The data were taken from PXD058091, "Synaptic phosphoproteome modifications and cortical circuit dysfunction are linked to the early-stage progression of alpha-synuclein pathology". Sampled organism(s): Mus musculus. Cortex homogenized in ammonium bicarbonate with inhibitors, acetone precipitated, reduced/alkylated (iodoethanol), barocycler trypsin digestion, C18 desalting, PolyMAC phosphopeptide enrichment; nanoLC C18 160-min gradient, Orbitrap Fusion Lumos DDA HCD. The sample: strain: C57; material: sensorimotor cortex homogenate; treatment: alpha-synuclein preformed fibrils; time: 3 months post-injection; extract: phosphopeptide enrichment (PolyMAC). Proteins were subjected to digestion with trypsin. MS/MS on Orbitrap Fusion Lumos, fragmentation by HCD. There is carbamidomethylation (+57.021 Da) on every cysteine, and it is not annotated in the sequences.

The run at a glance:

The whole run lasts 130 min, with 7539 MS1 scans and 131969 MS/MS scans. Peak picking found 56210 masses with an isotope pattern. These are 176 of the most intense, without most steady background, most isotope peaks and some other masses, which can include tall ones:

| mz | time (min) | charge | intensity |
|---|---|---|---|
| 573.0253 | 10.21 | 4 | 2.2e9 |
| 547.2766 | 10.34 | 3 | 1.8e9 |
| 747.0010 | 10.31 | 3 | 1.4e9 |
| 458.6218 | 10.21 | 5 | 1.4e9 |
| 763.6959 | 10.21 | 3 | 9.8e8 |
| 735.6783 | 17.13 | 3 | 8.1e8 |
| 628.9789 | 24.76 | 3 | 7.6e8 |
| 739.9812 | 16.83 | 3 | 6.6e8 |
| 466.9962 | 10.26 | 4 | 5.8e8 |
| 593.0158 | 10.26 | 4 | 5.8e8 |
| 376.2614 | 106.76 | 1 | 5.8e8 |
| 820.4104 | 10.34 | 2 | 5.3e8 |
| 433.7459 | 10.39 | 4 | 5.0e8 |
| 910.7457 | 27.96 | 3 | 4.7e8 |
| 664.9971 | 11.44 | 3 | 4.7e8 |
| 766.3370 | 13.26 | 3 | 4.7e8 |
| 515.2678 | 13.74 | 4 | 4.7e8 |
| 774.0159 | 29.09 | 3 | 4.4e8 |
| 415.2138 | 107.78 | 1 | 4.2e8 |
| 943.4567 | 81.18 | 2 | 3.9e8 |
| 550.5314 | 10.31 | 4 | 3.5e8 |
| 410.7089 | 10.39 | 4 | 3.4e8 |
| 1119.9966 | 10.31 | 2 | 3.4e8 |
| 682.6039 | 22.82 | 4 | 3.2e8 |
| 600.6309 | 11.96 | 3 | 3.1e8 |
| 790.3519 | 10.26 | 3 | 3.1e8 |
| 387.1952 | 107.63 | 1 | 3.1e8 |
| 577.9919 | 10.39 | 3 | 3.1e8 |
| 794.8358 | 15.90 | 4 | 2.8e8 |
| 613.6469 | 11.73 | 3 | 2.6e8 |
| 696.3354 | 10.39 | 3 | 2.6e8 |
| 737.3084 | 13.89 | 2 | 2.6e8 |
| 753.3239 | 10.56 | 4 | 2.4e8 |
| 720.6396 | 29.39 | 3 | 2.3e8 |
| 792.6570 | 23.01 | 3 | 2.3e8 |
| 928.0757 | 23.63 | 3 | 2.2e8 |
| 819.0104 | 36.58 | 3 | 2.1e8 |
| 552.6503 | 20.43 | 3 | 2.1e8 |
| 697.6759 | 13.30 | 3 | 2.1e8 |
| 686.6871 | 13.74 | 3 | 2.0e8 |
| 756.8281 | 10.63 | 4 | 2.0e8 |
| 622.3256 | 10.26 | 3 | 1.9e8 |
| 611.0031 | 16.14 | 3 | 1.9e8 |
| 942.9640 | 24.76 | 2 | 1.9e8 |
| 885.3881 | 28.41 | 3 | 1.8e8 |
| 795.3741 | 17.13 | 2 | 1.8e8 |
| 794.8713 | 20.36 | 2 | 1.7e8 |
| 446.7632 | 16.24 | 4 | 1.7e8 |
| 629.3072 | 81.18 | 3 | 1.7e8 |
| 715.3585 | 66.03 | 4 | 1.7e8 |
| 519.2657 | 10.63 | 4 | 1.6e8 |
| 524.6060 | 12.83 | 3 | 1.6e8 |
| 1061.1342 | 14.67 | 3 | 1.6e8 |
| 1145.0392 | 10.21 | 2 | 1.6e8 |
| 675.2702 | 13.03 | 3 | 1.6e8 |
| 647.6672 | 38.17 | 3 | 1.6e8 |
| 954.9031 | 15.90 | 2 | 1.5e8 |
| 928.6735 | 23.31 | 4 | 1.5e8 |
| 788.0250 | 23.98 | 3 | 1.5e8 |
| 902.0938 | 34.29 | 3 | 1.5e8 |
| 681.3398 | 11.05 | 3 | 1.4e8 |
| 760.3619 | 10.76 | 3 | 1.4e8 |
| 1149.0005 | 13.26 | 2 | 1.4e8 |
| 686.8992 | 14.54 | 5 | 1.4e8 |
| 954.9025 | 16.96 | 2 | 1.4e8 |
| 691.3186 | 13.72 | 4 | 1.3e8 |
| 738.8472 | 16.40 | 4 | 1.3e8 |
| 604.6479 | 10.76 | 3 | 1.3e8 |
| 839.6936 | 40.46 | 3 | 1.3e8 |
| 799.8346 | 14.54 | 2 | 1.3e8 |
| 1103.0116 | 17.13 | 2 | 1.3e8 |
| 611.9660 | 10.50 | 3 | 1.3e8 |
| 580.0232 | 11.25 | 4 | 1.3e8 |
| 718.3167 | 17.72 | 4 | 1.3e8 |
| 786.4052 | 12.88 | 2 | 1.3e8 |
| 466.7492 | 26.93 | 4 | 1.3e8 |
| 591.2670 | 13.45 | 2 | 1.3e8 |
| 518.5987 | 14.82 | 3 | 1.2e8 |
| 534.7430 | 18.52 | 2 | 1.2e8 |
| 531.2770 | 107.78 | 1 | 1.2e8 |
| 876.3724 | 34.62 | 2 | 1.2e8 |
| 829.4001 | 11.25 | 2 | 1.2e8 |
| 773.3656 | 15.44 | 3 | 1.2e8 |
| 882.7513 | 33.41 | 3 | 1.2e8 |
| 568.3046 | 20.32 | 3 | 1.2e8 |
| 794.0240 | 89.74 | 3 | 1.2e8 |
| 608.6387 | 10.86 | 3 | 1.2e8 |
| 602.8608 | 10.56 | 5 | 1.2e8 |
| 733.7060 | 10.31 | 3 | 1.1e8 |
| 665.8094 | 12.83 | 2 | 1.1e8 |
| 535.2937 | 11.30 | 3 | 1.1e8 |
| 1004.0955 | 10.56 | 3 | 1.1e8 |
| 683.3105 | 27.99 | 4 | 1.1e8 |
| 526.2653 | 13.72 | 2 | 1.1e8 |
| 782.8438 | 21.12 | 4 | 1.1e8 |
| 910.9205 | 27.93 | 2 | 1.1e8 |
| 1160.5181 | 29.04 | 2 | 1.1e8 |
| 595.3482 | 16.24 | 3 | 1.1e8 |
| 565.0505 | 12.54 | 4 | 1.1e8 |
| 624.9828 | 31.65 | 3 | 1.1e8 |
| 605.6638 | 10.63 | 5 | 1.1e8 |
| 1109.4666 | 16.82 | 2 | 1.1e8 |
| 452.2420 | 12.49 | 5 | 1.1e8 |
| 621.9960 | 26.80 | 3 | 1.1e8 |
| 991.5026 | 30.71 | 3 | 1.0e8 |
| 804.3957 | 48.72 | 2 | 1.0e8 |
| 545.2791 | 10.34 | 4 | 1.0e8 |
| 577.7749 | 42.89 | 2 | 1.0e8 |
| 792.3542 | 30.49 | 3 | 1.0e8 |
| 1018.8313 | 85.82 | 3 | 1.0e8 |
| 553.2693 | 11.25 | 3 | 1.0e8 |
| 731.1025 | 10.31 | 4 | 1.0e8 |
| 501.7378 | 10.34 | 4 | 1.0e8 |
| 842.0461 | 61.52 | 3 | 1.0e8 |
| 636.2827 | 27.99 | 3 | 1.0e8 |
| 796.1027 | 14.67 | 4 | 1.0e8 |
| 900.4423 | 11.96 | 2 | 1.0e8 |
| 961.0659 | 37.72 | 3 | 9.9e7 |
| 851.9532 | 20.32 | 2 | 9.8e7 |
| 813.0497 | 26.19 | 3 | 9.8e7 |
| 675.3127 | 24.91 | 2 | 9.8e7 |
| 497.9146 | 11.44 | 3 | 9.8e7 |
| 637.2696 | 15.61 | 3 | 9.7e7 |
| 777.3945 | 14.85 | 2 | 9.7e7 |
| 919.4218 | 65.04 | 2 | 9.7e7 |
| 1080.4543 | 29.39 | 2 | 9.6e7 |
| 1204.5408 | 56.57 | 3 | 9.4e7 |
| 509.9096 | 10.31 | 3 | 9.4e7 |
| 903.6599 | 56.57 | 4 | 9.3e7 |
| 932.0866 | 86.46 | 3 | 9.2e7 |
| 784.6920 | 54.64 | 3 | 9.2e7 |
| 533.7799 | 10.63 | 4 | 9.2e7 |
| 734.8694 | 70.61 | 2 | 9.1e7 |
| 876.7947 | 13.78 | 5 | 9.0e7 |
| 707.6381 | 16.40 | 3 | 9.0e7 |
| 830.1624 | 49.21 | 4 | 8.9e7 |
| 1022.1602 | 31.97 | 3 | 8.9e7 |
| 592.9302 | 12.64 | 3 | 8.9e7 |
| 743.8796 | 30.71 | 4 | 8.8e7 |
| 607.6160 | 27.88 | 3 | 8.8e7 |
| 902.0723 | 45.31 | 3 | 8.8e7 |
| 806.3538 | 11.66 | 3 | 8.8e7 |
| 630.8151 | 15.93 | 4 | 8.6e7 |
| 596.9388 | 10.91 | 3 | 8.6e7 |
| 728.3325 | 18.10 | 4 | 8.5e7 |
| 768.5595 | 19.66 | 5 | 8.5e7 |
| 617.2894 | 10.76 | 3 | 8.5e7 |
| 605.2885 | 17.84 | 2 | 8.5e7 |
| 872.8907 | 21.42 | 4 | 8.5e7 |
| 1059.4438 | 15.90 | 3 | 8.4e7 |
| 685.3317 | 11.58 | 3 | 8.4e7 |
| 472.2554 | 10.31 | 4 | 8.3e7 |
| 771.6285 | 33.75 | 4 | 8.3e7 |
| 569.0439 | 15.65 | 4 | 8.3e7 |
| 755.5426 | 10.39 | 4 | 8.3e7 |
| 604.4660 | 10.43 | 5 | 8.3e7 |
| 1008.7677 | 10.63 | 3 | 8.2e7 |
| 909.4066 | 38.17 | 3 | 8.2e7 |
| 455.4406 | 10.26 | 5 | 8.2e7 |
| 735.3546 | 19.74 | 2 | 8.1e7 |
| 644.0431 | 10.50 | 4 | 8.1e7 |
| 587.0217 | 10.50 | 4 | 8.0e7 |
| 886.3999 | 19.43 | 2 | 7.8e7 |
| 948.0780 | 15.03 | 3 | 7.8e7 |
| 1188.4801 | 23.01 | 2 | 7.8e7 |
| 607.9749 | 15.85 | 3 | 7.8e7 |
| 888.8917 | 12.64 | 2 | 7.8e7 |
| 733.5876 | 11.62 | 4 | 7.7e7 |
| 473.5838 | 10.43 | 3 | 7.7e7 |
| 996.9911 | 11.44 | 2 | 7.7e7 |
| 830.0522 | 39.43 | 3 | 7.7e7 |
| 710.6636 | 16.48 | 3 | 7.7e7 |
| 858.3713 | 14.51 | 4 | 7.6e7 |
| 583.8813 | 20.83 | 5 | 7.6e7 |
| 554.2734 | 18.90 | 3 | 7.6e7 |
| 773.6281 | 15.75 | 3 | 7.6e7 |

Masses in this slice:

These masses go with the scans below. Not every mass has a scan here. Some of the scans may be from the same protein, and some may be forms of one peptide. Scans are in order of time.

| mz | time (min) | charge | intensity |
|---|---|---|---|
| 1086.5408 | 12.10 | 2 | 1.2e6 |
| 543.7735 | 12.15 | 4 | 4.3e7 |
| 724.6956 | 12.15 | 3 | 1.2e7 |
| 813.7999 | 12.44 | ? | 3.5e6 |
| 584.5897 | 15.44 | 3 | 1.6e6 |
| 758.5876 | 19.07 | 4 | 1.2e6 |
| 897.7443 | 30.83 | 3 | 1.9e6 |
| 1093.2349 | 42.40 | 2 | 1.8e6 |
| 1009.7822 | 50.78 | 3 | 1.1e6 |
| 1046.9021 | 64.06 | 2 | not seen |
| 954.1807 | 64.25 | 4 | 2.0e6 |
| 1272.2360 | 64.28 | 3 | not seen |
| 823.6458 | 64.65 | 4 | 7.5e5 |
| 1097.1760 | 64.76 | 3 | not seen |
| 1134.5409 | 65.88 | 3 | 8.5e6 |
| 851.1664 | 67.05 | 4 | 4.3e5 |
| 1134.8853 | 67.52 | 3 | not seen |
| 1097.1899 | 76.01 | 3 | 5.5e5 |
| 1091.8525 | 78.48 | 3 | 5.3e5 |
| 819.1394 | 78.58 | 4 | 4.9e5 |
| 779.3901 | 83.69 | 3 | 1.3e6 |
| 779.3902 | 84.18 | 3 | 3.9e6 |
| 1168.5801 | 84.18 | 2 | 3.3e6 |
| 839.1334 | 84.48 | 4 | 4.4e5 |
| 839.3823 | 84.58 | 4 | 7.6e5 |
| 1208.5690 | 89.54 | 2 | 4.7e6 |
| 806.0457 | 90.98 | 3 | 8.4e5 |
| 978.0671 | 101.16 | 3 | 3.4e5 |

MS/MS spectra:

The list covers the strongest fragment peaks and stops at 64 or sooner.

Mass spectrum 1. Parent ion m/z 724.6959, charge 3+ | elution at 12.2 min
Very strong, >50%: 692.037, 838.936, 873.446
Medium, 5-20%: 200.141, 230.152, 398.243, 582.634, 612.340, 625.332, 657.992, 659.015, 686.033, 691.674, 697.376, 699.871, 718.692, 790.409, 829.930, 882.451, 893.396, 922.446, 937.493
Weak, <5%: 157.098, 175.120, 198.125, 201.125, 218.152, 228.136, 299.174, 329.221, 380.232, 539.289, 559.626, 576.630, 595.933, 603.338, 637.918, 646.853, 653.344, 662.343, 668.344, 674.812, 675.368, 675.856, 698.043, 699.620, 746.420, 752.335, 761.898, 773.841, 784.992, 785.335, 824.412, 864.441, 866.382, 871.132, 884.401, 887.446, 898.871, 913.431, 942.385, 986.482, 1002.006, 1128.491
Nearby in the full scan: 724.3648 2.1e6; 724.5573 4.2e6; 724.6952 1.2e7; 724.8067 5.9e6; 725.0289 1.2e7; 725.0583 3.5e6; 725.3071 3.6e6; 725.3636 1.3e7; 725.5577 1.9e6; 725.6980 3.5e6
Assignment: VTKS(+79.97)PGETSKPRPFAGGGYR 0.99
Ion assignments: {"y1": 175.12, "b2": 201.13, "internal TK": 230.15, "b3": 329.22, "b4-H3PO4": 398.24, "y10++": 539.29, "y11++": 603.34, "y12++": 646.85, "y18+++": 657.99, "y19+++": 691.67, "prec-H3PO4+++": 692.04, "y13++": 697.38, "prec-H2O+++": 718.69, "y14++": 761.90, "y15++": 790.41, "y8": 824.41, "y16-H2O++": 829.93, "y16++": 838.94, "y17-H3PO4++": 873.45, "y17-H2O++": 913.43, "y18-H3PO4++": 937.49, "y18++": 986.48}

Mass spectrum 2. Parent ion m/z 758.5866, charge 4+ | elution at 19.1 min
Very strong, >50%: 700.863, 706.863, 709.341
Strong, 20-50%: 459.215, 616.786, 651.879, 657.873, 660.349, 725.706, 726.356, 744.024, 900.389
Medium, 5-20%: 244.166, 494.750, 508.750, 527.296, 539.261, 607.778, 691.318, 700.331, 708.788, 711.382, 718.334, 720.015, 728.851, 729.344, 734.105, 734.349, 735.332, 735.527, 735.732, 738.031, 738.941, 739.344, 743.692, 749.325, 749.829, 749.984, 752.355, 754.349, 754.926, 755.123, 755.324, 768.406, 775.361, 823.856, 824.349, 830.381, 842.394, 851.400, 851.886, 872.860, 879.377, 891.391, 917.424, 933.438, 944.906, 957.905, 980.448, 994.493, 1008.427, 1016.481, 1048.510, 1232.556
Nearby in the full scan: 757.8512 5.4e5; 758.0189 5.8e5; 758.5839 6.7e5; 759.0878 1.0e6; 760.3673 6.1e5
Assignment: KRLDCEDVTDPSTEHSS(+79.97)PEGPSPGPTR 0.60; or KRLDCEDVTDPSTEHS(+79.97)SPEGPSPGPTR 0.25
The doubt is over which residue is modified.
Ion assignments for the leading candidate: {"b7++": 459.22, "b8++": 508.75, "y5": 527.30, "b10-H2O++": 607.78, "b10++": 616.79, "y7": 711.38, "prec-H3PO4++++": 734.11, "prec-H3PO4++++ iso1": 734.35, "b19+++": 755.32, "y8": 768.41, "y17-H3PO4++": 851.40, "y17-H2O++": 891.39, "y17++": 900.39, "b7": 917.42, "y18++": 957.91, "y10": 994.49, "y19++": 1008.43, "b8": 1016.48, "b10": 1232.56}

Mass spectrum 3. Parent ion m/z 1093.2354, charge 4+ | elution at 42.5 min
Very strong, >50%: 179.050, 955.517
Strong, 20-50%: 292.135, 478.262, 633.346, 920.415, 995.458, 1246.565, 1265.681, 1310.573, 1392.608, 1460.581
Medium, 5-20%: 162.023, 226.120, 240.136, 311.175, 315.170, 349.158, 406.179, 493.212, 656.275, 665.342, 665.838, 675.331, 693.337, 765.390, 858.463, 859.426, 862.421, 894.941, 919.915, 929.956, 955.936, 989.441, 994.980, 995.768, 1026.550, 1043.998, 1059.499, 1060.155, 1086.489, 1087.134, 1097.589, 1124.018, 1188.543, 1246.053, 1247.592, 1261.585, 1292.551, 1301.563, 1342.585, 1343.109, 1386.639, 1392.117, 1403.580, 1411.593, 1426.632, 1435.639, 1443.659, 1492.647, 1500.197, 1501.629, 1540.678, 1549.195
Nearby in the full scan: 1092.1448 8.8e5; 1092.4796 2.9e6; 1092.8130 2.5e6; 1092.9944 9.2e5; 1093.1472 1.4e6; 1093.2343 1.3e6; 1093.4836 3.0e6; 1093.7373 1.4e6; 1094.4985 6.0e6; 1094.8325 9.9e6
Assignment: VKLDDDS(+79.97)EEDEESRECQESTSSVANPSPAAAPPSVAVEEK via the M+1 peak 0.20; or VKLDDDSEEDEESRECQES(+79.97)TSSVANPSPAAAPPSVAVEEK via the M+1 peak 0.10; or VKLDDDSEEDEESRECQESTSS(+79.97)VANPSPAAAPPSVAVEEK via the M+1 peak 0.10; or VKLDDDSEEDEESRECQESTS(+79.97)SVANPSPAAAPPSVAVEEK via the M+1 peak 0.10
The doubt is over which residue is modified.
Ion assignments for the leading candidate: {"internal PAA": 240.14, "internal PAAA": 311.18, "y9++": 478.26, "y13++": 633.35, "y8": 858.46, "y9": 955.52, "y10": 1026.55, "y11": 1097.59, "y13": 1265.68, "b25-H3PO4++": 1411.59, "b25++": 1460.58}

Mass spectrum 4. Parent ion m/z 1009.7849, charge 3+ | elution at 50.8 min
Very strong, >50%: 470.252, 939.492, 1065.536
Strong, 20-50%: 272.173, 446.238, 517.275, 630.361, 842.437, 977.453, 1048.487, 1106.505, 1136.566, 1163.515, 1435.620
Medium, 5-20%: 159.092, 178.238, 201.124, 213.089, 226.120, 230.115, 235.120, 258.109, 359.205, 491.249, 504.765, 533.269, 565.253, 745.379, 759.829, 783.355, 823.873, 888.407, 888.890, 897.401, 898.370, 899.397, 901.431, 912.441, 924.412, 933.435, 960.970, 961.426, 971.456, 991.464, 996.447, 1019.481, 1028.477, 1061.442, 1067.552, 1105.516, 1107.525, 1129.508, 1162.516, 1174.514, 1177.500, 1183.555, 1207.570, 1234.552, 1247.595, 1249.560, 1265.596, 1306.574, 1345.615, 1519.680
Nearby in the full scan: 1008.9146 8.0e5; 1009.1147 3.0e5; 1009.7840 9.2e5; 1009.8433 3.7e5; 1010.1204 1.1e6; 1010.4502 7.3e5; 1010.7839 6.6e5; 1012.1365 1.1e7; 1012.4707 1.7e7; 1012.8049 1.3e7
Assignment: GSWPHPTGLDGGSGETQEAGS(+79.97)PPDLASSPR 0.99
Ion assignments: {"immonium W": 159.09, "internal PD": 213.09, "internal TQ": 230.12, "internal PH": 235.12, "internal QE": 258.11, "y2": 272.17, "y3": 359.21, "y4": 446.24, "y9++": 470.25, "y10-H3PO4++": 504.77, "y5": 517.28, "y11-H3PO4++": 533.27, "b5": 565.25, "y6": 630.36, "y7": 745.38, "b16-H2O++": 759.83, "b17-H2O++": 823.87, "y8": 842.44, "b18-NH3++": 888.89, "b18++": 897.40, "b19-NH3++": 924.41, "y9": 939.49, "b20++": 961.43, "b10": 1048.49, "y11-H3PO4": 1065.54, "b11": 1105.52, "y10": 1106.51, "y12-H3PO4": 1136.57, "b12": 1162.52, "y11": 1163.52, "y24-H2O++": 1174.51, "y12": 1234.55, "b13": 1249.56, "y13-H3PO4": 1265.60, "b14": 1306.57, "b15": 1435.62}

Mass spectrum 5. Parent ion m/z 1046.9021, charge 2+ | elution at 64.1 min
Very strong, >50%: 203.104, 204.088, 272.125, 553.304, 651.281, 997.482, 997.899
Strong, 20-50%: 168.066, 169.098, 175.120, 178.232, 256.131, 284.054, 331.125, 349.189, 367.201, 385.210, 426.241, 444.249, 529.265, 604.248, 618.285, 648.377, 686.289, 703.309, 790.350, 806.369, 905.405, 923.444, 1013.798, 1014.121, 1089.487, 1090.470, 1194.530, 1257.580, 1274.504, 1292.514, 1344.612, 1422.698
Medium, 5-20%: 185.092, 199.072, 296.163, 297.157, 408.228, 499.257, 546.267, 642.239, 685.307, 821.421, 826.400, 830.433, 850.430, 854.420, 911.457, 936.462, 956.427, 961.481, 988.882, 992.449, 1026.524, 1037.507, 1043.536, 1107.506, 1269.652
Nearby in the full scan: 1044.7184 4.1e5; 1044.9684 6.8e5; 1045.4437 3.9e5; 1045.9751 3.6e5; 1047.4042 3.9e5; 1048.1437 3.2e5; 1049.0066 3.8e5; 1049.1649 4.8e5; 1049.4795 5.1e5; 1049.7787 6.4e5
Assignment: SNECLVSDS(+79.97)PEGSPALS(+79.97)PS 0.98
Ion assignments: {"y2-H2O": 185.09, "y2": 203.10, "internal SPA": 256.13, "y3-H3PO4": 272.13, "b3": 331.13, "y4-H3PO4": 385.21, "y6-H3PO4": 553.30, "b5": 604.25, "y6": 651.28, "b6-H2O": 685.31, "b6-NH3": 686.29, "b6": 703.31, "b7": 790.35, "y9-H3PO4": 826.40, "y10-H3PO4": 923.44, "prec-H3PO4++": 997.90, "y11-H3PO4": 1090.47, "y13-H3PO4": 1292.51}

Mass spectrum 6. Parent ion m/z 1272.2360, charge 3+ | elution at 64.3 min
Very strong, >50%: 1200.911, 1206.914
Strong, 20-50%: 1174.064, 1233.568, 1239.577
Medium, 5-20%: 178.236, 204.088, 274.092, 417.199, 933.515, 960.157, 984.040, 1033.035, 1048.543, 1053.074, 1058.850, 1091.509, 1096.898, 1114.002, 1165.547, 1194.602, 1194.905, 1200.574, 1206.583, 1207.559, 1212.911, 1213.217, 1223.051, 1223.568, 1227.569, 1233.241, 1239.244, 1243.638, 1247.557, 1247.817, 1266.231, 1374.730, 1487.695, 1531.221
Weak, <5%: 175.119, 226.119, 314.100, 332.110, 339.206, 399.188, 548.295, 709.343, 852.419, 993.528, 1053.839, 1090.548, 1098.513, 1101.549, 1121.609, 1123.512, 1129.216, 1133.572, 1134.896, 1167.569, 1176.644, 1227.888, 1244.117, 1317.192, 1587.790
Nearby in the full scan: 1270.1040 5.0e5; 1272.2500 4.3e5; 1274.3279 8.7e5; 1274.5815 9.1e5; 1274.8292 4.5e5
Assignment: ESDILS(+79.97)DEDEDFHHPLKQGS(+79.97)PTKDIEIQFQR via the M+1 peak 0.75; or ES(+79.97)DILSDEDEDFHHPLKQGS(+79.97)PTKDIEIQFQR via the M+1 peak 0.10
The doubt is over which residue is modified.
Ion assignments for the leading candidate: {"y1": 175.12, "b3-H2O": 314.10, "b3": 332.11, "y7": 933.52, "y17-H3PO4++": 984.04, "y17++": 1033.04, "y8": 1048.54, "y18++": 1101.55, "y9": 1176.64, "prec-H3PO4+++": 1239.24, "prec-H3PO4+++ iso1": 1239.58, "y20++": 1243.64, "prec-NH3+++": 1266.23, "y11": 1374.73, "y24++": 1487.70}

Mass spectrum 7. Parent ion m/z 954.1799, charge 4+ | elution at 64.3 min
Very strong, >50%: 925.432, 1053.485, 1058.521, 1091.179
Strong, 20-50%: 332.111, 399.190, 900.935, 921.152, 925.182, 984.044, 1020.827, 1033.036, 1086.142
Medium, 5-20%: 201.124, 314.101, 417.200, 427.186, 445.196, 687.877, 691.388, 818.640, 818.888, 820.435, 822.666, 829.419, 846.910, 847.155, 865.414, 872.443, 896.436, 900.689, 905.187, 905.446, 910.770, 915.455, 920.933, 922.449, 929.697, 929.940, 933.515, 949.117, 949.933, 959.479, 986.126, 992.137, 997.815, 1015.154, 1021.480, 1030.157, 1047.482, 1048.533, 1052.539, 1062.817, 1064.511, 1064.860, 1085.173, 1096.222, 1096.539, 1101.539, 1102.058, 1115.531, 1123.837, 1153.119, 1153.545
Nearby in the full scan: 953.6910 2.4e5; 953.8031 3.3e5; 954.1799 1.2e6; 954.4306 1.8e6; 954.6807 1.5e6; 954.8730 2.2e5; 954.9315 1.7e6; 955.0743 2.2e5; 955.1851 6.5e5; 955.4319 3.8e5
Assignment: ESDILS(+79.97)DEDEDFHHPLKQGS(+79.97)PTKDIEIQFQR 0.90
Ion assignments: {"b3-H2O": 314.10, "b3": 332.11, "a4": 417.20, "b4-H2O": 427.19, "b4": 445.20, "y11++": 687.88, "y5": 691.39, "y6": 820.44, "y20+++": 829.42, "y22+++": 910.77, "y7": 933.52, "y23+++": 949.12, "prec-NH3++++": 949.93, "y17-H3PO4++": 984.04, "y24+++": 992.14, "y17++": 1033.04, "y8": 1048.53, "y26+++": 1086.14, "y18++": 1101.54, "y27+++": 1123.84}

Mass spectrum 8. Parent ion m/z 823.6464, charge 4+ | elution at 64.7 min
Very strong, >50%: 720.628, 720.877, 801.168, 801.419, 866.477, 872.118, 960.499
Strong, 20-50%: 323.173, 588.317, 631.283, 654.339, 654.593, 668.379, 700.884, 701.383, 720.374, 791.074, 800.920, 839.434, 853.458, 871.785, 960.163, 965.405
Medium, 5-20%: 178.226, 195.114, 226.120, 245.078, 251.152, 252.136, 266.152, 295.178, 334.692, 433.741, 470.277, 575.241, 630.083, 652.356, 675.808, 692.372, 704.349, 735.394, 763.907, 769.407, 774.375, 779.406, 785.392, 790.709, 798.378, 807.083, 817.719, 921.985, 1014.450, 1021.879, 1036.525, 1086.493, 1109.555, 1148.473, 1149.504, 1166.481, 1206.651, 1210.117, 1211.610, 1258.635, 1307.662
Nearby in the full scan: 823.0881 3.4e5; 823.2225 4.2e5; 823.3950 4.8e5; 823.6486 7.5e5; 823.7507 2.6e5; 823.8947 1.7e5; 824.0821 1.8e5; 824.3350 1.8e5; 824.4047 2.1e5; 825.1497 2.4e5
Assignment: SPGAFDM(+15.99)SGVGGSLAESVGS(+79.97)PPPAATPTPTPPTR via the M+2 peak 0.90
Ion assignments: {"y6++": 334.69, "y8++": 433.74, "y4": 470.28, "b6": 575.24, "y13++": 652.36, "y6": 668.38, "y14-NH3++": 692.37, "y14++": 700.88, "y14++ iso1": 701.38, "y15-H3PO4++": 735.39, "y16-H3PO4++": 763.91, "y8": 866.48, "b10": 965.41, "b13-H2O": 1148.47, "b13": 1166.48, "y12": 1206.65}

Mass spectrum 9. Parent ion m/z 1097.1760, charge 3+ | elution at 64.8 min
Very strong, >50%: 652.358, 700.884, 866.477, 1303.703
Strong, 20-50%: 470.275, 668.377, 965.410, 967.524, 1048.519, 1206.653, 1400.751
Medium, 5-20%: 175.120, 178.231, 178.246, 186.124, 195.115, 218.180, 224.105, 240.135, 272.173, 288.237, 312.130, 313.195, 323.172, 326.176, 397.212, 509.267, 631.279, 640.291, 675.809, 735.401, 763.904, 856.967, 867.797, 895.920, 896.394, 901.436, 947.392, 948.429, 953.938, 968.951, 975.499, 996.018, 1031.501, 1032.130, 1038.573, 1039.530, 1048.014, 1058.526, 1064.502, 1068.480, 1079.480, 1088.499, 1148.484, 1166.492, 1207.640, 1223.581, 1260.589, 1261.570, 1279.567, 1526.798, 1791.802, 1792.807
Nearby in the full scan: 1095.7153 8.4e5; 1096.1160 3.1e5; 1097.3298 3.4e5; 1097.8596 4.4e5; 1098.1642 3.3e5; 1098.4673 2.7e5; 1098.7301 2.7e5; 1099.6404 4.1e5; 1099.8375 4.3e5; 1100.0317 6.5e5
Assignment: SPGAFDM(+15.99)SGVGGSLAESVGS(+79.97)PPPAATPTPTPPTR 0.90
Ion assignments: {"y1": 175.12, "internal PP": 195.12, "b3-H2O": 224.11, "internal PAA": 240.14, "y6-NH3++": 326.18, "internal TPTP": 397.21, "y4": 470.28, "y13++": 652.36, "y6": 668.38, "y14++": 700.88, "y15-H3PO4++": 735.40, "y16-H3PO4++": 763.90, "y8": 866.48, "b10-H2O": 947.39, "b10": 965.41, "y9": 967.52, "y10": 1038.57, "b13-H2O": 1148.48, "b13": 1166.49, "y12": 1206.65, "b14-H2O": 1261.57, "b14": 1279.57, "y13": 1303.70, "y14": 1400.75, "y16-H3PO4": 1526.80, "b20-H3PO4": 1791.80, "b20-H3PO4 iso1": 1792.81}

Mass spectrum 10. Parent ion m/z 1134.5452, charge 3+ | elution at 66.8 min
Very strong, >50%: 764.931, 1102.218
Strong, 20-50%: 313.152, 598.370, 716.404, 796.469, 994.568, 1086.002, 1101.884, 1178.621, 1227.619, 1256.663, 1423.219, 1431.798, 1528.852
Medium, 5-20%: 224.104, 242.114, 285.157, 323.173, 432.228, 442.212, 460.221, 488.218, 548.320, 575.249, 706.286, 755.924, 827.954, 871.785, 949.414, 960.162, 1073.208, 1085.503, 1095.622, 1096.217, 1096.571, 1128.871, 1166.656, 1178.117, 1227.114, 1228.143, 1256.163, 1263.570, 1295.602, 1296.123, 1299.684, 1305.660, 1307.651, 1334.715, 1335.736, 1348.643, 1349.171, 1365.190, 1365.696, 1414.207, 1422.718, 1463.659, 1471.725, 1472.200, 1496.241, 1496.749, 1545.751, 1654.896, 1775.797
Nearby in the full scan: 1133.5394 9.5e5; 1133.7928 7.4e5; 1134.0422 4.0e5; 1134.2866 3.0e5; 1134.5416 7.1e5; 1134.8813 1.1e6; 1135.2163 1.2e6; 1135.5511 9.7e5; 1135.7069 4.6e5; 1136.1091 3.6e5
Assignment: SPGAFDMSGVGGSLAESVGS(+79.97)PPPAATPTPTPPTRK 0.98
Ion assignments: {"b3-H2O": 224.10, "b3": 242.11, "a4": 285.16, "b4": 313.15, "a5": 432.23, "b5-H2O": 442.21, "b5": 460.22, "internal PGAFD": 488.22, "y10++": 548.32, "b6": 575.25, "y5": 598.37, "b7": 706.29, "y14++": 716.40, "y15-H2O++": 755.92, "y15++": 764.93, "y7": 796.47, "y17-H3PO4++": 827.95, "b10": 949.41, "y9": 994.57, "y10": 1095.62, "prec-H3PO4+++": 1101.88, "prec-H3PO4+++ iso1": 1102.22, "prec-NH3+++": 1128.87, "y11": 1166.66, "y25-H3PO4++": 1178.12, "y25-H3PO4++ iso1": 1178.62, "y25++": 1227.11, "y25++ iso1": 1227.62, "y27-H3PO4++": 1256.16, "y27-H3PO4++ iso1": 1256.66, "b14": 1263.57, "y28-H3PO4++": 1299.68, "y29++": 1414.21, "y30-H3PO4++": 1422.72, "y30-H3PO4++ iso1": 1423.22, "y14": 1431.80, "b16": 1463.66, "y31-H3PO4++": 1496.24, "y31-H3PO4++ iso1": 1496.75, "y15": 1528.85, "y17-H3PO4": 1654.90, "b20-H3PO4": 1775.80}

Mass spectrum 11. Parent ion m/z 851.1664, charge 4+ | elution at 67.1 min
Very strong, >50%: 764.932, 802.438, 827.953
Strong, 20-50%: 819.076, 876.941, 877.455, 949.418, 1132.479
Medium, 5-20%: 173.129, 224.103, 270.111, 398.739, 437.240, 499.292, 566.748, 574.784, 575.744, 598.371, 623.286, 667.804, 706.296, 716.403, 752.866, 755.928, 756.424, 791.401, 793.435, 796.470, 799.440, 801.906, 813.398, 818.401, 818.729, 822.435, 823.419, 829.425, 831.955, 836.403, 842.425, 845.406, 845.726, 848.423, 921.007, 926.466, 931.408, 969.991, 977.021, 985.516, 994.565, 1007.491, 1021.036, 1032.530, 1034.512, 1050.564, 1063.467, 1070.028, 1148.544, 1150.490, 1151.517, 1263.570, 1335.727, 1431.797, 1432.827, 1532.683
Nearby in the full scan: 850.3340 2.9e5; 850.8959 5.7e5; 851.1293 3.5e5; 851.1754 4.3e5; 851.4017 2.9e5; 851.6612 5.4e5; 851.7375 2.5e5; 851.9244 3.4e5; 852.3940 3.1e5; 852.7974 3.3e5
The same neutral mass as scan 10, in a different charge state and at about the same time. Recurring here: scan 10's b10, b14, y5, y7, y9, y14, y14++ and y15++.
Assignment: SPGAFDMSGVGGSLAESVGS(+79.97)PPPAATPTPTPPTRK 0.90
Ion assignments: {"b3-H2O": 224.10, "y7++": 398.74, "y5": 598.37, "b7": 706.30, "y14++": 716.40, "y15-H2O++": 755.93, "y15-NH3++": 756.42, "y15++": 764.93, "y7": 796.47, "y16-H3PO4++": 799.44, "y25+++": 818.40, "y25+++ iso1": 818.73, "y17-H3PO4++": 827.95, "y16++": 848.42, "y17++": 876.94, "y19-H3PO4++": 921.01, "y18++": 926.47, "b10-H2O": 931.41, "b10": 949.42, "y19++": 969.99, "y20-H3PO4++": 985.52, "y9": 994.57, "y21-H3PO4++": 1021.04, "y20++": 1034.51, "b12": 1063.47, "y21++": 1070.03, "b13-H2O": 1132.48, "b13": 1150.49, "b14": 1263.57, "y14": 1431.80, "b17-H2O": 1532.68}

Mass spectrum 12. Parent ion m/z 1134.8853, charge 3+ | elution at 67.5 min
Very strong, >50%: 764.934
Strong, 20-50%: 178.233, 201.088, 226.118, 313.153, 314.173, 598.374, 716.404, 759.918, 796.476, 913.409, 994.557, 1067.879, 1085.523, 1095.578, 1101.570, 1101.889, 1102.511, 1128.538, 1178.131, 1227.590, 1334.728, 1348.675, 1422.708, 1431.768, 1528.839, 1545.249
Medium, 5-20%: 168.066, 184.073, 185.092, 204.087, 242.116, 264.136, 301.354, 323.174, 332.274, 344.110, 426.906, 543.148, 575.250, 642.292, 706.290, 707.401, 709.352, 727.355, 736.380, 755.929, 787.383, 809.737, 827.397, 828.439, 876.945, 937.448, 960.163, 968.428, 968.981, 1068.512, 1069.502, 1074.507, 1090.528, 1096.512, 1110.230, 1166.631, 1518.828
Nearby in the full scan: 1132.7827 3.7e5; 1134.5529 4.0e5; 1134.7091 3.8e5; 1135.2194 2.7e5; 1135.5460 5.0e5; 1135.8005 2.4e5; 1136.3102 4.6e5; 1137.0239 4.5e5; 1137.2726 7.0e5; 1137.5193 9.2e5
Assignment: SPGAFDMSGVGGSLAESVGS(+79.97)PPPAATPTPTPPTRK via the M+1 peak 0.75; or SPGAFDMSGVGGSLAES(+79.97)VGSPPPAATPTPTPPTRK via the M+1 peak 0.05
The doubt is over which residue is modified.
Ion assignments for the leading candidate: {"b2": 185.09, "internal AE": 201.09, "internal PGA": 226.12, "b3": 242.12, "b4": 313.15, "internal LAE": 314.17, "b6": 575.25, "y5": 598.37, "b7": 706.29, "y14-H2O++": 707.40, "y14++": 716.40, "y15-H2O++": 755.93, "y15++": 764.93, "y7": 796.48, "y17++": 876.95, "y9": 994.56, "prec-H3PO4+++": 1101.89, "prec-H2O+++": 1128.54, "y25-H3PO4++": 1178.13, "y13": 1334.73, "y28++": 1348.68, "y30-H3PO4++": 1422.71, "y15": 1528.84, "y31++": 1545.25}

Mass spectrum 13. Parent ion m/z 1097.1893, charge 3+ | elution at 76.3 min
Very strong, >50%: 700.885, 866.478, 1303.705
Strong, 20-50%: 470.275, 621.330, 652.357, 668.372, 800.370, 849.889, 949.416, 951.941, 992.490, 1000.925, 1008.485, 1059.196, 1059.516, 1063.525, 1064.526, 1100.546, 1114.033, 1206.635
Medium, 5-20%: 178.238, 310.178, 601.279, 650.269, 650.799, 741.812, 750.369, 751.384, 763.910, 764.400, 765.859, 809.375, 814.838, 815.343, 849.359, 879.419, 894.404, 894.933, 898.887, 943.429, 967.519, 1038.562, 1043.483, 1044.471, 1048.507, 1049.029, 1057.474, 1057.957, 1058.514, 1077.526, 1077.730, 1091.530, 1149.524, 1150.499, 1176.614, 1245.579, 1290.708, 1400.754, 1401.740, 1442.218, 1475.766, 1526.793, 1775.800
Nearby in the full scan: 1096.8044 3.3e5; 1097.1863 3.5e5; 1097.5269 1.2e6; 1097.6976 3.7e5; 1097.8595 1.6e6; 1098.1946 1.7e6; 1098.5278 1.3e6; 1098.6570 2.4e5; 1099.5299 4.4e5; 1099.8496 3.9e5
Assignment: S(+79.97)PGAFDM(+15.99)SGVGGSLAESVGSPPPAATPTPTPPTR 0.45; or SPGAFDM(+15.99)SGVGGSLAESVGS(+79.97)PPPAATPTPTPPTR 0.10
The doubt is over which residue is modified.
Ion assignments for the leading candidate: {"y4": 470.28, "y13++": 652.36, "y6": 668.37, "y14++": 700.89, "y16-H2O++": 763.91, "y16-NH3++": 764.40, "y8": 866.48, "y9": 967.52, "y10": 1038.56, "prec-H3PO4+++": 1064.53, "y12": 1206.64, "y13": 1303.71, "y14": 1400.75, "y16-H2O": 1526.79}

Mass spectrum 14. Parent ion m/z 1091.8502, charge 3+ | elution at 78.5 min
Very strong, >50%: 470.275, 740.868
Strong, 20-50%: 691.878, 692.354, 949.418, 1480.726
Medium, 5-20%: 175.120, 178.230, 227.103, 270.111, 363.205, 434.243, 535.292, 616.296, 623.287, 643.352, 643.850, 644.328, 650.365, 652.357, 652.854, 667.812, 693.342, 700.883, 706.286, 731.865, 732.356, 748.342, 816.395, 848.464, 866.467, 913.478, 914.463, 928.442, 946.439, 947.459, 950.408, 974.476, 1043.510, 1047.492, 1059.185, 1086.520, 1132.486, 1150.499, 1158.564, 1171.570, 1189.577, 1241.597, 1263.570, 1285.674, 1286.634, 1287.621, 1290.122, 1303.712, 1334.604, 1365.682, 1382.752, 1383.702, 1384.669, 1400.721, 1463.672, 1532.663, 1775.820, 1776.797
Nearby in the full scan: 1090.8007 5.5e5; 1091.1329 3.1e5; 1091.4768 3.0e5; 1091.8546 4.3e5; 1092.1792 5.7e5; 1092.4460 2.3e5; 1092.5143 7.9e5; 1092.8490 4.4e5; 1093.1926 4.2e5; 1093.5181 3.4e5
Relative to scan 9, the neutral mass is about 15.98 Da lighter. The peaks in common include scan 9's y1 and y4. Shifted by that mass: scan 9's b10 to 949.42, b13 to 1150.50, b14 to 1263.57.
Assignment: SPGAFDMSGVGGSLAESVGSPPPAATPTPT(+79.97)PPTR 0.90
Ion assignments: {"y1": 175.12, "internal PPPA": 363.21, "internal PPPAA": 434.24, "y4": 470.28, "internal PPPAAT": 535.29, "y13-H3PO4++": 643.35, "y13-H3PO4++ iso1": 643.85, "y6-H3PO4": 650.37, "y14-H3PO4++": 691.88, "b7": 706.29, "y14-H2O++": 731.87, "y14-NH3++": 732.36, "y14++": 740.87, "y6": 748.34, "y8-H3PO4": 848.46, "y8-H2O": 928.44, "y8": 946.44, "b10": 949.42, "y9": 1047.49, "prec-H3PO4+++": 1059.19, "b13-H2O": 1132.49, "b13": 1150.50, "y11-H2O": 1171.57, "y11": 1189.58, "b14": 1263.57, "y13-H3PO4": 1285.67, "y12": 1286.63, "b15": 1334.60, "y13-H2O": 1365.68, "y14-H3PO4": 1382.75, "b16": 1463.67, "y14": 1480.73, "b17-H2O": 1532.66, "b20-H2O": 1775.82}

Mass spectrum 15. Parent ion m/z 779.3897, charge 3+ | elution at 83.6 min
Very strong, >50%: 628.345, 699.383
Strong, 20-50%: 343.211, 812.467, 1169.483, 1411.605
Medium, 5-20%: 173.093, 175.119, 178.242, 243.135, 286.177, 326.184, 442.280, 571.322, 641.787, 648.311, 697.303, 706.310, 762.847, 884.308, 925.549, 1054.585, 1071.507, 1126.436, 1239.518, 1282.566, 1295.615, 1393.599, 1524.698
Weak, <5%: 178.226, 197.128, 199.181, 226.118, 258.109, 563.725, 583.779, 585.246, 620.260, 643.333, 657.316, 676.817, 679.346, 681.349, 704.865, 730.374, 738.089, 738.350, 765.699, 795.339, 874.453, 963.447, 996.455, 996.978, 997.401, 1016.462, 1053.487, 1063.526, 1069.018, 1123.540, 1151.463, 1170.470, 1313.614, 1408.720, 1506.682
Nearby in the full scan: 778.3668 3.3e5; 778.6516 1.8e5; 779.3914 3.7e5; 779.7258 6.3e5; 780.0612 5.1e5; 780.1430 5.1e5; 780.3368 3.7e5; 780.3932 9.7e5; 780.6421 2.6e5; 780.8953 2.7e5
Assignment: TALPTS(+79.97)GSSTGELELLAGEVPAR 0.30; or TALPTSGS(+79.97)STGELELLAGEVPAR 0.25; or TALPT(+79.97)SGSSTGELELLAGEVPAR 0.20; or TALPTSGSS(+79.97)TGELELLAGEVPAR 0.15
The doubt is over which residue is modified.
Ion assignments for the leading candidate: {"b2": 173.09, "y1": 175.12, "internal VP": 197.13, "internal EL": 243.14, "internal AGE": 258.11, "b3": 286.18, "y3-NH3": 326.18, "y3": 343.21, "y4": 442.28, "y5": 571.32, "y6": 628.35, "y7": 699.38, "b8": 795.34, "y8": 812.47, "y9": 925.55, "y10": 1054.59, "b12-H3PO4": 1071.51, "b12-H2O": 1151.46, "b12": 1169.48, "b13": 1282.57, "b14-H3PO4": 1313.61, "b14-H2O": 1393.60, "b14": 1411.61, "b15-H2O": 1506.68, "b15": 1524.70}

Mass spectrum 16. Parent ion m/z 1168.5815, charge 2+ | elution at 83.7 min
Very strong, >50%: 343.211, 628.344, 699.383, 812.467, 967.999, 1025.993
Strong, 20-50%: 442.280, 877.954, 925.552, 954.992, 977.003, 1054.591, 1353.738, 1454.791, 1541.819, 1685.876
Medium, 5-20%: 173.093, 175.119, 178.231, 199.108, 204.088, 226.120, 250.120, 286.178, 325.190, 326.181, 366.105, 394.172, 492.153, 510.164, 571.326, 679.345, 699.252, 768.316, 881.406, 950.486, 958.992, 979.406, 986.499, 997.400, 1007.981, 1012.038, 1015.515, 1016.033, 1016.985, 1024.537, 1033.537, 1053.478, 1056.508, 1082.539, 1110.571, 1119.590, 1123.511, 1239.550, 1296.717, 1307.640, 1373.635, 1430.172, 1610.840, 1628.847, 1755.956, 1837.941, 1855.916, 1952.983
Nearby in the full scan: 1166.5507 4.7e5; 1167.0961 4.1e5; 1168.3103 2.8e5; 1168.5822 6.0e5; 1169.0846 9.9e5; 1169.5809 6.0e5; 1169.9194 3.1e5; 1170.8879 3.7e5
Assignment: TALPTS(+79.97)GSSTGELELLAGEVPAR 0.90; or TALPT(+79.97)SGSSTGELELLAGEVPAR 0.05
The doubt is over which residue is modified.
Ion assignments for the leading candidate: {"b2": 173.09, "y1": 175.12, "internal PT": 199.11, "b3": 286.18, "y3-NH3": 326.18, "y3": 343.21, "internal PTS(+79.97)": 366.11, "y4": 442.28, "internal PTS(+79.97)GS": 510.16, "y5": 571.33, "y6": 628.34, "y7": 699.38, "y8": 812.47, "y18-H3PO4++": 877.95, "y9": 925.55, "y20-H3PO4++": 977.00, "y20-H2O++": 1016.99, "y20++": 1025.99, "y21-H3PO4++": 1033.54, "y10": 1054.59, "y21++": 1082.54, "prec-H3PO4++": 1119.59, "y12": 1296.72, "y13": 1353.74, "y14": 1454.79, "y15": 1541.82, "b17-H3PO4": 1610.84, "y16": 1628.85, "y17": 1685.88, "y20-H3PO4": 1952.98}

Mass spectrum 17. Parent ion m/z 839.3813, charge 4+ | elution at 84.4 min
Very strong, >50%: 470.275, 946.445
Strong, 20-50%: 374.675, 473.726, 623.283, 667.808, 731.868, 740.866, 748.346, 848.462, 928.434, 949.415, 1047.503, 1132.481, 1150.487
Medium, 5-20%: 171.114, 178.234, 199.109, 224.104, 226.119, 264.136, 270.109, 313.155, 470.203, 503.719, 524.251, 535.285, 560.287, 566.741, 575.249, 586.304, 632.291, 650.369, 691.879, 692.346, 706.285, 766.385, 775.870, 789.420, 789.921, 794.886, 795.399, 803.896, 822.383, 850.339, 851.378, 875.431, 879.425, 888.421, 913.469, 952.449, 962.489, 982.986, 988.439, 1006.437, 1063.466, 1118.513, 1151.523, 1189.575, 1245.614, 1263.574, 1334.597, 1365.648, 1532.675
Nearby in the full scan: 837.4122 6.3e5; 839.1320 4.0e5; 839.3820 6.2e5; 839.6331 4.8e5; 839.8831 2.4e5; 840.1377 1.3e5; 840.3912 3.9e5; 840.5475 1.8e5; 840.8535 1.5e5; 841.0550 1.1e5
Assignment: SPGAFDMSGVGGSLAESVGS(+79.97)PPPAATPTPT(+79.97)PPTR via the M+1 peak 0.85; or SPGAFDMSGVGGSLAES(+79.97)VGSPPPAATPTPT(+79.97)PPTR via the M+1 peak 0.15
The doubt is over which residue is modified.
Ion assignments for the leading candidate: {"internal TP-CO": 171.11, "internal TP": 199.11, "b3-H2O": 224.10, "internal PGA": 226.12, "b4": 313.16, "y6++": 374.68, "y4": 470.28, "y8++": 473.73, "y9++": 524.25, "b6": 575.25, "y6-H3PO4": 650.37, "y14-H3PO4++": 691.88, "y13++": 692.35, "b7": 706.29, "y14-H2O++": 731.87, "y14++": 740.87, "y6": 748.35, "y16-H3PO4++": 803.90, "y8-H3PO4": 848.46, "b9": 850.34, "y8-H2O": 928.43, "y8": 946.45, "b10": 949.42, "b11-H2O": 988.44, "b11": 1006.44, "y9": 1047.50, "b12": 1063.47, "y10": 1118.51, "b13-H2O": 1132.48, "b13": 1150.49, "y11": 1189.58, "b14": 1263.57, "b15": 1334.60, "y13-H2O": 1365.65, "b17-H2O": 1532.68}

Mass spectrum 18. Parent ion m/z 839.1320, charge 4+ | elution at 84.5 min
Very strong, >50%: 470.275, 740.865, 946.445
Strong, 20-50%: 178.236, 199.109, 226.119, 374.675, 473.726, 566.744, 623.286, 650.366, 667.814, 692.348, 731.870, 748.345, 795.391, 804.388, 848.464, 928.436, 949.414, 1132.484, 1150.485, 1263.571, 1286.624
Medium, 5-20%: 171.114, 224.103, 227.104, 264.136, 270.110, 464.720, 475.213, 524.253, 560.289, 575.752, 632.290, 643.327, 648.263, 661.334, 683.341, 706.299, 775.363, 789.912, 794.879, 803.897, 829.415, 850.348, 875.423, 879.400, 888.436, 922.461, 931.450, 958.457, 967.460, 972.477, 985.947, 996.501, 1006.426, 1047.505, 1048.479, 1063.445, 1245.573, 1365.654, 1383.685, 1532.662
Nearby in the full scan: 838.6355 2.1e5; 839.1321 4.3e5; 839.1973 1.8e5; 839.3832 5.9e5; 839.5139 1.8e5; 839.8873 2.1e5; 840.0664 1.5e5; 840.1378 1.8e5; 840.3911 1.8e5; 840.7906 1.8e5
Relative to scan 14, this peptide measures about 79.97 Da heavier. Shared peaks include scan 14's b13, b14, y4, y6, y8, y9, y12 and y14++.
Assignment: SPGAFDMSGVGGSLAESVGS(+79.97)PPPAATPTPT(+79.97)PPTR 0.75; or SPGAFDMSGVGGSLAES(+79.97)VGSPPPAATPTPT(+79.97)PPTR 0.10
The doubt is over which residue is modified.
Ion assignments for the leading candidate: {"internal TP-CO": 171.11, "internal TP": 199.11, "b3-H2O": 224.10, "internal PGA": 226.12, "y6++": 374.68, "y8-H2O++": 464.72, "y4": 470.28, "y8++": 473.73, "y9++": 524.25, "y6-H3PO4": 650.37, "y13-H2O++": 683.34, "y13++": 692.35, "b7": 706.30, "y14-H2O++": 731.87, "y14++": 740.87, "y6": 748.35, "y15-H3PO4++": 775.36, "y16-H3PO4++": 803.90, "y8-H3PO4": 848.46, "b9": 850.35, "y8-H2O": 928.44, "y8": 946.45, "b10": 949.41, "b11": 1006.43, "y9": 1047.51, "b12": 1063.45, "b13-H2O": 1132.48, "b13": 1150.49, "b14-H2O": 1245.57, "b14": 1263.57, "y12": 1286.62, "y13-H2O": 1365.65, "y13": 1383.69, "b17-H2O": 1532.66}

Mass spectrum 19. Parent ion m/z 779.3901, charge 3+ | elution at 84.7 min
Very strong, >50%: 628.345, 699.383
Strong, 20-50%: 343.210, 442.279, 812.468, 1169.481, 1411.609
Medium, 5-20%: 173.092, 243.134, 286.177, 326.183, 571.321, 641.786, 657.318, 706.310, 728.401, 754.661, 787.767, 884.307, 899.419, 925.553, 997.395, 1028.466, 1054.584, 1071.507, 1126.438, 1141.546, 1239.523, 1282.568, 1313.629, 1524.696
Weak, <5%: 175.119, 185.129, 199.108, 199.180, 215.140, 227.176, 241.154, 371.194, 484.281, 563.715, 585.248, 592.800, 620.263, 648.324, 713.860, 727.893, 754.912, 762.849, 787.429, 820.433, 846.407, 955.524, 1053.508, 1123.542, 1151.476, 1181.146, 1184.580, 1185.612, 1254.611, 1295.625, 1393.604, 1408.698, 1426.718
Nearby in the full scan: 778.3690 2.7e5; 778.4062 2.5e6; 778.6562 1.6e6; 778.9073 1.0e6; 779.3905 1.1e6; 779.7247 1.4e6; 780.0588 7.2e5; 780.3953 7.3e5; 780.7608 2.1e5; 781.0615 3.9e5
Assignment: TALPTS(+79.97)GSSTGELELLAGEVPAR 0.30; or TALPTSGSS(+79.97)TGELELLAGEVPAR 0.30; or TALPTSGS(+79.97)STGELELLAGEVPAR 0.30; or TALPTSGSST(+79.97)GELELLAGEVPAR 0.05
The doubt is over which residue is modified.
Ion assignments for the leading candidate: {"b2": 173.09, "y1": 175.12, "internal AL": 185.13, "internal PT": 199.11, "internal LL-CO": 199.18, "internal EL-CO": 215.14, "internal LL": 227.18, "internal EL": 243.13, "b3": 286.18, "y3-NH3": 326.18, "y3": 343.21, "internal LAGE": 371.19, "y4": 442.28, "b5": 484.28, "y5": 571.32, "y6": 628.35, "y7": 699.38, "y14++": 727.89, "y8": 812.47, "y9": 925.55, "y10": 1054.58, "b12-H3PO4": 1071.51, "b12-H2O": 1151.48, "b12": 1169.48, "b13-H3PO4": 1184.58, "b13": 1282.57, "b14-H3PO4": 1313.63, "b14-H2O": 1393.60, "b14": 1411.61, "b15-H3PO4": 1426.72, "b15": 1524.70}

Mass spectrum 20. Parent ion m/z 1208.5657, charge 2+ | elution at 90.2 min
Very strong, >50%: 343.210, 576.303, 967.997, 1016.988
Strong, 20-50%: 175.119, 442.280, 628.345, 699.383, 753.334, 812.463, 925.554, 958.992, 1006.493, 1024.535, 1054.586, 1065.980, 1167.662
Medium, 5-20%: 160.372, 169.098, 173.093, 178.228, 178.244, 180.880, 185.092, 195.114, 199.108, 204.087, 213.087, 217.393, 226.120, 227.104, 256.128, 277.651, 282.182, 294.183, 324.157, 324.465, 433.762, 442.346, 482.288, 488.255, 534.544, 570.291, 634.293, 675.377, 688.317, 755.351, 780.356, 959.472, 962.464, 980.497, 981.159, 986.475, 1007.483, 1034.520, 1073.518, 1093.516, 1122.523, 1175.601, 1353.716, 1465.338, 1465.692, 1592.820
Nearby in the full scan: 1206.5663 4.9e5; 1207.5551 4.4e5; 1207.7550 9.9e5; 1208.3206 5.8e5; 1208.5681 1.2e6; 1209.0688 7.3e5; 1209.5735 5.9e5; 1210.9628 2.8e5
Assignment: TALPTSGS(+79.97)S(+79.97)TGELELLAGEVPAR 0.20; or TALPTS(+79.97)GSS(+79.97)TGELELLAGEVPAR 0.20; or TALPTS(+79.97)GS(+79.97)STGELELLAGEVPAR 0.10; or TALPTSGSS(+79.97)T(+79.97)GELELLAGEVPAR 0.10
The doubt is over which residue is modified.
Ion assignments for the leading candidate: {"internal PA": 169.10, "b2": 173.09, "y1": 175.12, "internal PT": 199.11, "internal ALP": 282.18, "y3": 343.21, "y4": 442.28, "y6": 628.35, "y7": 699.38, "y8": 812.46, "y9": 925.55, "y20-H3PO4++": 1016.99, "y10": 1054.59, "y20++": 1065.98, "y21-H3PO4++": 1073.52, "y21++": 1122.52, "y11": 1167.66}

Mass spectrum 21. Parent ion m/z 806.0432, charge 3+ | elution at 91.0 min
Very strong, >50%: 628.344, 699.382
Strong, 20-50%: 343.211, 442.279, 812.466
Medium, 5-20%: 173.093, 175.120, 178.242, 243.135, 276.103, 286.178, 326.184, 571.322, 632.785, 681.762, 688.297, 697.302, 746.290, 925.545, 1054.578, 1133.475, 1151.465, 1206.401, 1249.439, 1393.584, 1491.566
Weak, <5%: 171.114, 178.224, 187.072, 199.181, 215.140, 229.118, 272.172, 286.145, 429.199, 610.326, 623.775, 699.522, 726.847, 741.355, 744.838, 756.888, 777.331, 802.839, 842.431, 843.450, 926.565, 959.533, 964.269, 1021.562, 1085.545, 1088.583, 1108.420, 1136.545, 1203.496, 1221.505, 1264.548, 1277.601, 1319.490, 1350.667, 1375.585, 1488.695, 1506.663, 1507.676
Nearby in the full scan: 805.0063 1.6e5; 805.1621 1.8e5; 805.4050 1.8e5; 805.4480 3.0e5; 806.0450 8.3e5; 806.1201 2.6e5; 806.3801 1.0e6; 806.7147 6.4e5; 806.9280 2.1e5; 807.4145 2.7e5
Assignment: TALPTS(+79.97)GS(+79.97)STGELELLAGEVPAR 0.30; or TALPT(+79.97)SGS(+79.97)STGELELLAGEVPAR 0.15; or TALPTS(+79.97)GSS(+79.97)TGELELLAGEVPAR 0.15; or TALPT(+79.97)SGSS(+79.97)TGELELLAGEVPAR 0.10
The doubt is over which residue is modified.
Ion assignments for the leading candidate: {"b2": 173.09, "y1": 175.12, "internal GE": 187.07, "internal EL-CO": 215.14, "internal EV": 229.12, "internal EL": 243.14, "b3": 286.18, "y3-NH3": 326.18, "y3": 343.21, "internal GELE": 429.20, "y4": 442.28, "y5": 571.32, "b7-H3PO4": 610.33, "y6": 628.34, "y7": 699.38, "y8": 812.47, "y9": 925.55, "b12-H3PO4": 1151.47, "b12": 1249.44, "b13-H3PO4": 1264.55, "b14-H3PO4": 1393.58, "b14": 1491.57}

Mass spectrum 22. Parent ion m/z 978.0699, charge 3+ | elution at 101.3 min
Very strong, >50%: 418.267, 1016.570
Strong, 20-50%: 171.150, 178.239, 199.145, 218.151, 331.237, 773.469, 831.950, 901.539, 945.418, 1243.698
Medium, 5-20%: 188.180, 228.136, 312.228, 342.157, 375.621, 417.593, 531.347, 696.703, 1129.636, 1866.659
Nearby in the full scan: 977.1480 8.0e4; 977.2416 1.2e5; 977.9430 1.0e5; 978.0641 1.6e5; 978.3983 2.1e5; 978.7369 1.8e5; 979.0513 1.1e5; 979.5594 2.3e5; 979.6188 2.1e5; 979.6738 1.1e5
Assignment: VVIDS(+79.97)DTEDS(+79.97)GS(+79.97)DENLDQELLSLAK 0.30; or VVIDSDT(+79.97)EDS(+79.97)GS(+79.97)DENLDQELLSLAK 0.20; or VVIDS(+79.97)DT(+79.97)EDS(+79.97)GSDENLDQELLSLAK 0.15; or VVIDS(+79.97)DT(+79.97)EDSGS(+79.97)DENLDQELLSLAK 0.15
The doubt is over which residue is modified.
Ion assignments for the leading candidate: {"a2": 171.15, "b2": 199.15, "y2": 218.15, "internal NL": 228.14, "b3": 312.23, "y3": 331.24, "y4": 418.27, "y5": 531.35, "y7": 773.47, "y8": 901.54, "prec-H3PO4+++": 945.42, "y9": 1016.57, "y10": 1129.64, "y11": 1243.70}

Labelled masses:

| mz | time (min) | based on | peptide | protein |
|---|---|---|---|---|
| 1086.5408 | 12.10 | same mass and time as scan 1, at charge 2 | VTKS(+79.97)PGETSKPRPFAGGGYR | Nsfl1c |
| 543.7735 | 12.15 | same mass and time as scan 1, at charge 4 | VTKS(+79.97)PGETSKPRPFAGGGYR | Nsfl1c |
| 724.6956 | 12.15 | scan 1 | VTKS(+79.97)PGETSKPRPFAGGGYR | Nsfl1c |
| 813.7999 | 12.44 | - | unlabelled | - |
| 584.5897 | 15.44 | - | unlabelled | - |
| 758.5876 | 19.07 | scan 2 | KRLDCEDVTDPSTEHSS(+79.97)PEGPSPGPTR (uncertain) | Tmem200c, if the peptide is right |
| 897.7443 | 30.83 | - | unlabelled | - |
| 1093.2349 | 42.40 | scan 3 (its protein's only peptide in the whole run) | VKLDDDS(+79.97)EEDEESRECQESTSSVANPSPAAAPPSVAVEEK via the M+1 peak (only a guess) | Sfswap, if the peptide is right (rests on one peptide) |
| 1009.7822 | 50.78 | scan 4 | GSWPHPTGLDGGSGETQEAGS(+79.97)PPDLASSPR | Tmem200c |
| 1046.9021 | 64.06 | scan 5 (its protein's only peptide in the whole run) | SNECLVSDS(+79.97)PEGSPALS(+79.97)PS | Rundc3a (rests on one peptide) |
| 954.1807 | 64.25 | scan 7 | ESDILS(+79.97)DEDEDFHHPLKQGS(+79.97)PTKDIEIQFQR | Tiam2 |
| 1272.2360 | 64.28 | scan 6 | ESDILS(+79.97)DEDEDFHHPLKQGS(+79.97)PTKDIEIQFQR via the M+1 peak (site uncertain) | Tiam2 |
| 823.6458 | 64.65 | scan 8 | SPGAFDM(+15.99)SGVGGSLAESVGS(+79.97)PPPAATPTPTPPTR via the M+2 peak | Epn1 |
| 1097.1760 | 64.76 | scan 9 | SPGAFDM(+15.99)SGVGGSLAESVGS(+79.97)PPPAATPTPTPPTR | Epn1 |
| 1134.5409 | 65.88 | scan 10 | SPGAFDMSGVGGSLAESVGS(+79.97)PPPAATPTPTPPTRK | Epn1 |
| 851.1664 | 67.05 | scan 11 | SPGAFDMSGVGGSLAESVGS(+79.97)PPPAATPTPTPPTRK | Epn1 |
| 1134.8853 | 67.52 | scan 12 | SPGAFDMSGVGGSLAESVGS(+79.97)PPPAATPTPTPPTRK via the M+1 peak (site uncertain) | Epn1 |
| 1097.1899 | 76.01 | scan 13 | S(+79.97)PGAFDM(+15.99)SGVGGSLAESVGSPPPAATPTPTPPTR (only a guess) | Epn1, if the peptide is right |
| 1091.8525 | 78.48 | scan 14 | SPGAFDMSGVGGSLAESVGSPPPAATPTPT(+79.97)PPTR | Epn1 |
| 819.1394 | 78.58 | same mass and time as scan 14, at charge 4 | SPGAFDMSGVGGSLAESVGSPPPAATPTPT(+79.97)PPTR | Epn1 |
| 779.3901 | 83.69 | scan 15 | TALPTS(+79.97)GSSTGELELLAGEVPAR (site uncertain) | Epn1 |
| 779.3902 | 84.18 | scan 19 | TALPTS(+79.97)GSSTGELELLAGEVPAR (site uncertain) | Epn1 |
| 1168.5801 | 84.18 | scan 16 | TALPTS(+79.97)GSSTGELELLAGEVPAR (site uncertain) | Epn1 |
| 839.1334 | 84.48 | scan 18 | SPGAFDMSGVGGSLAESVGS(+79.97)PPPAATPTPT(+79.97)PPTR (site uncertain) | Epn1 |
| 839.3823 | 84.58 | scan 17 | SPGAFDMSGVGGSLAESVGS(+79.97)PPPAATPTPT(+79.97)PPTR via the M+1 peak (site uncertain) | Epn1 |
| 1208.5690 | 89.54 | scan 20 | TALPTSGS(+79.97)S(+79.97)TGELELLAGEVPAR (only a guess) | Epn1, if the peptide is right |
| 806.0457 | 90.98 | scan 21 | TALPTS(+79.97)GS(+79.97)STGELELLAGEVPAR (only a guess) | Epn1, if the peptide is right |
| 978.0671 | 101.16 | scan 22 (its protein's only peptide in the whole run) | VVIDS(+79.97)DTEDS(+79.97)GS(+79.97)DENLDQELLSLAK (site uncertain) | Rtf1 (rests on one peptide) |

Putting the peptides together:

- Scans 8, 9, 10, 11, 12, 14, 15, 16, 17, 18 and 19: 3 peptides of Epsin-1 (Epn1, Q80VP1). These scans cover residues 411-468 of its 575 residues. Scans 13, 20 and 21 may belong here too.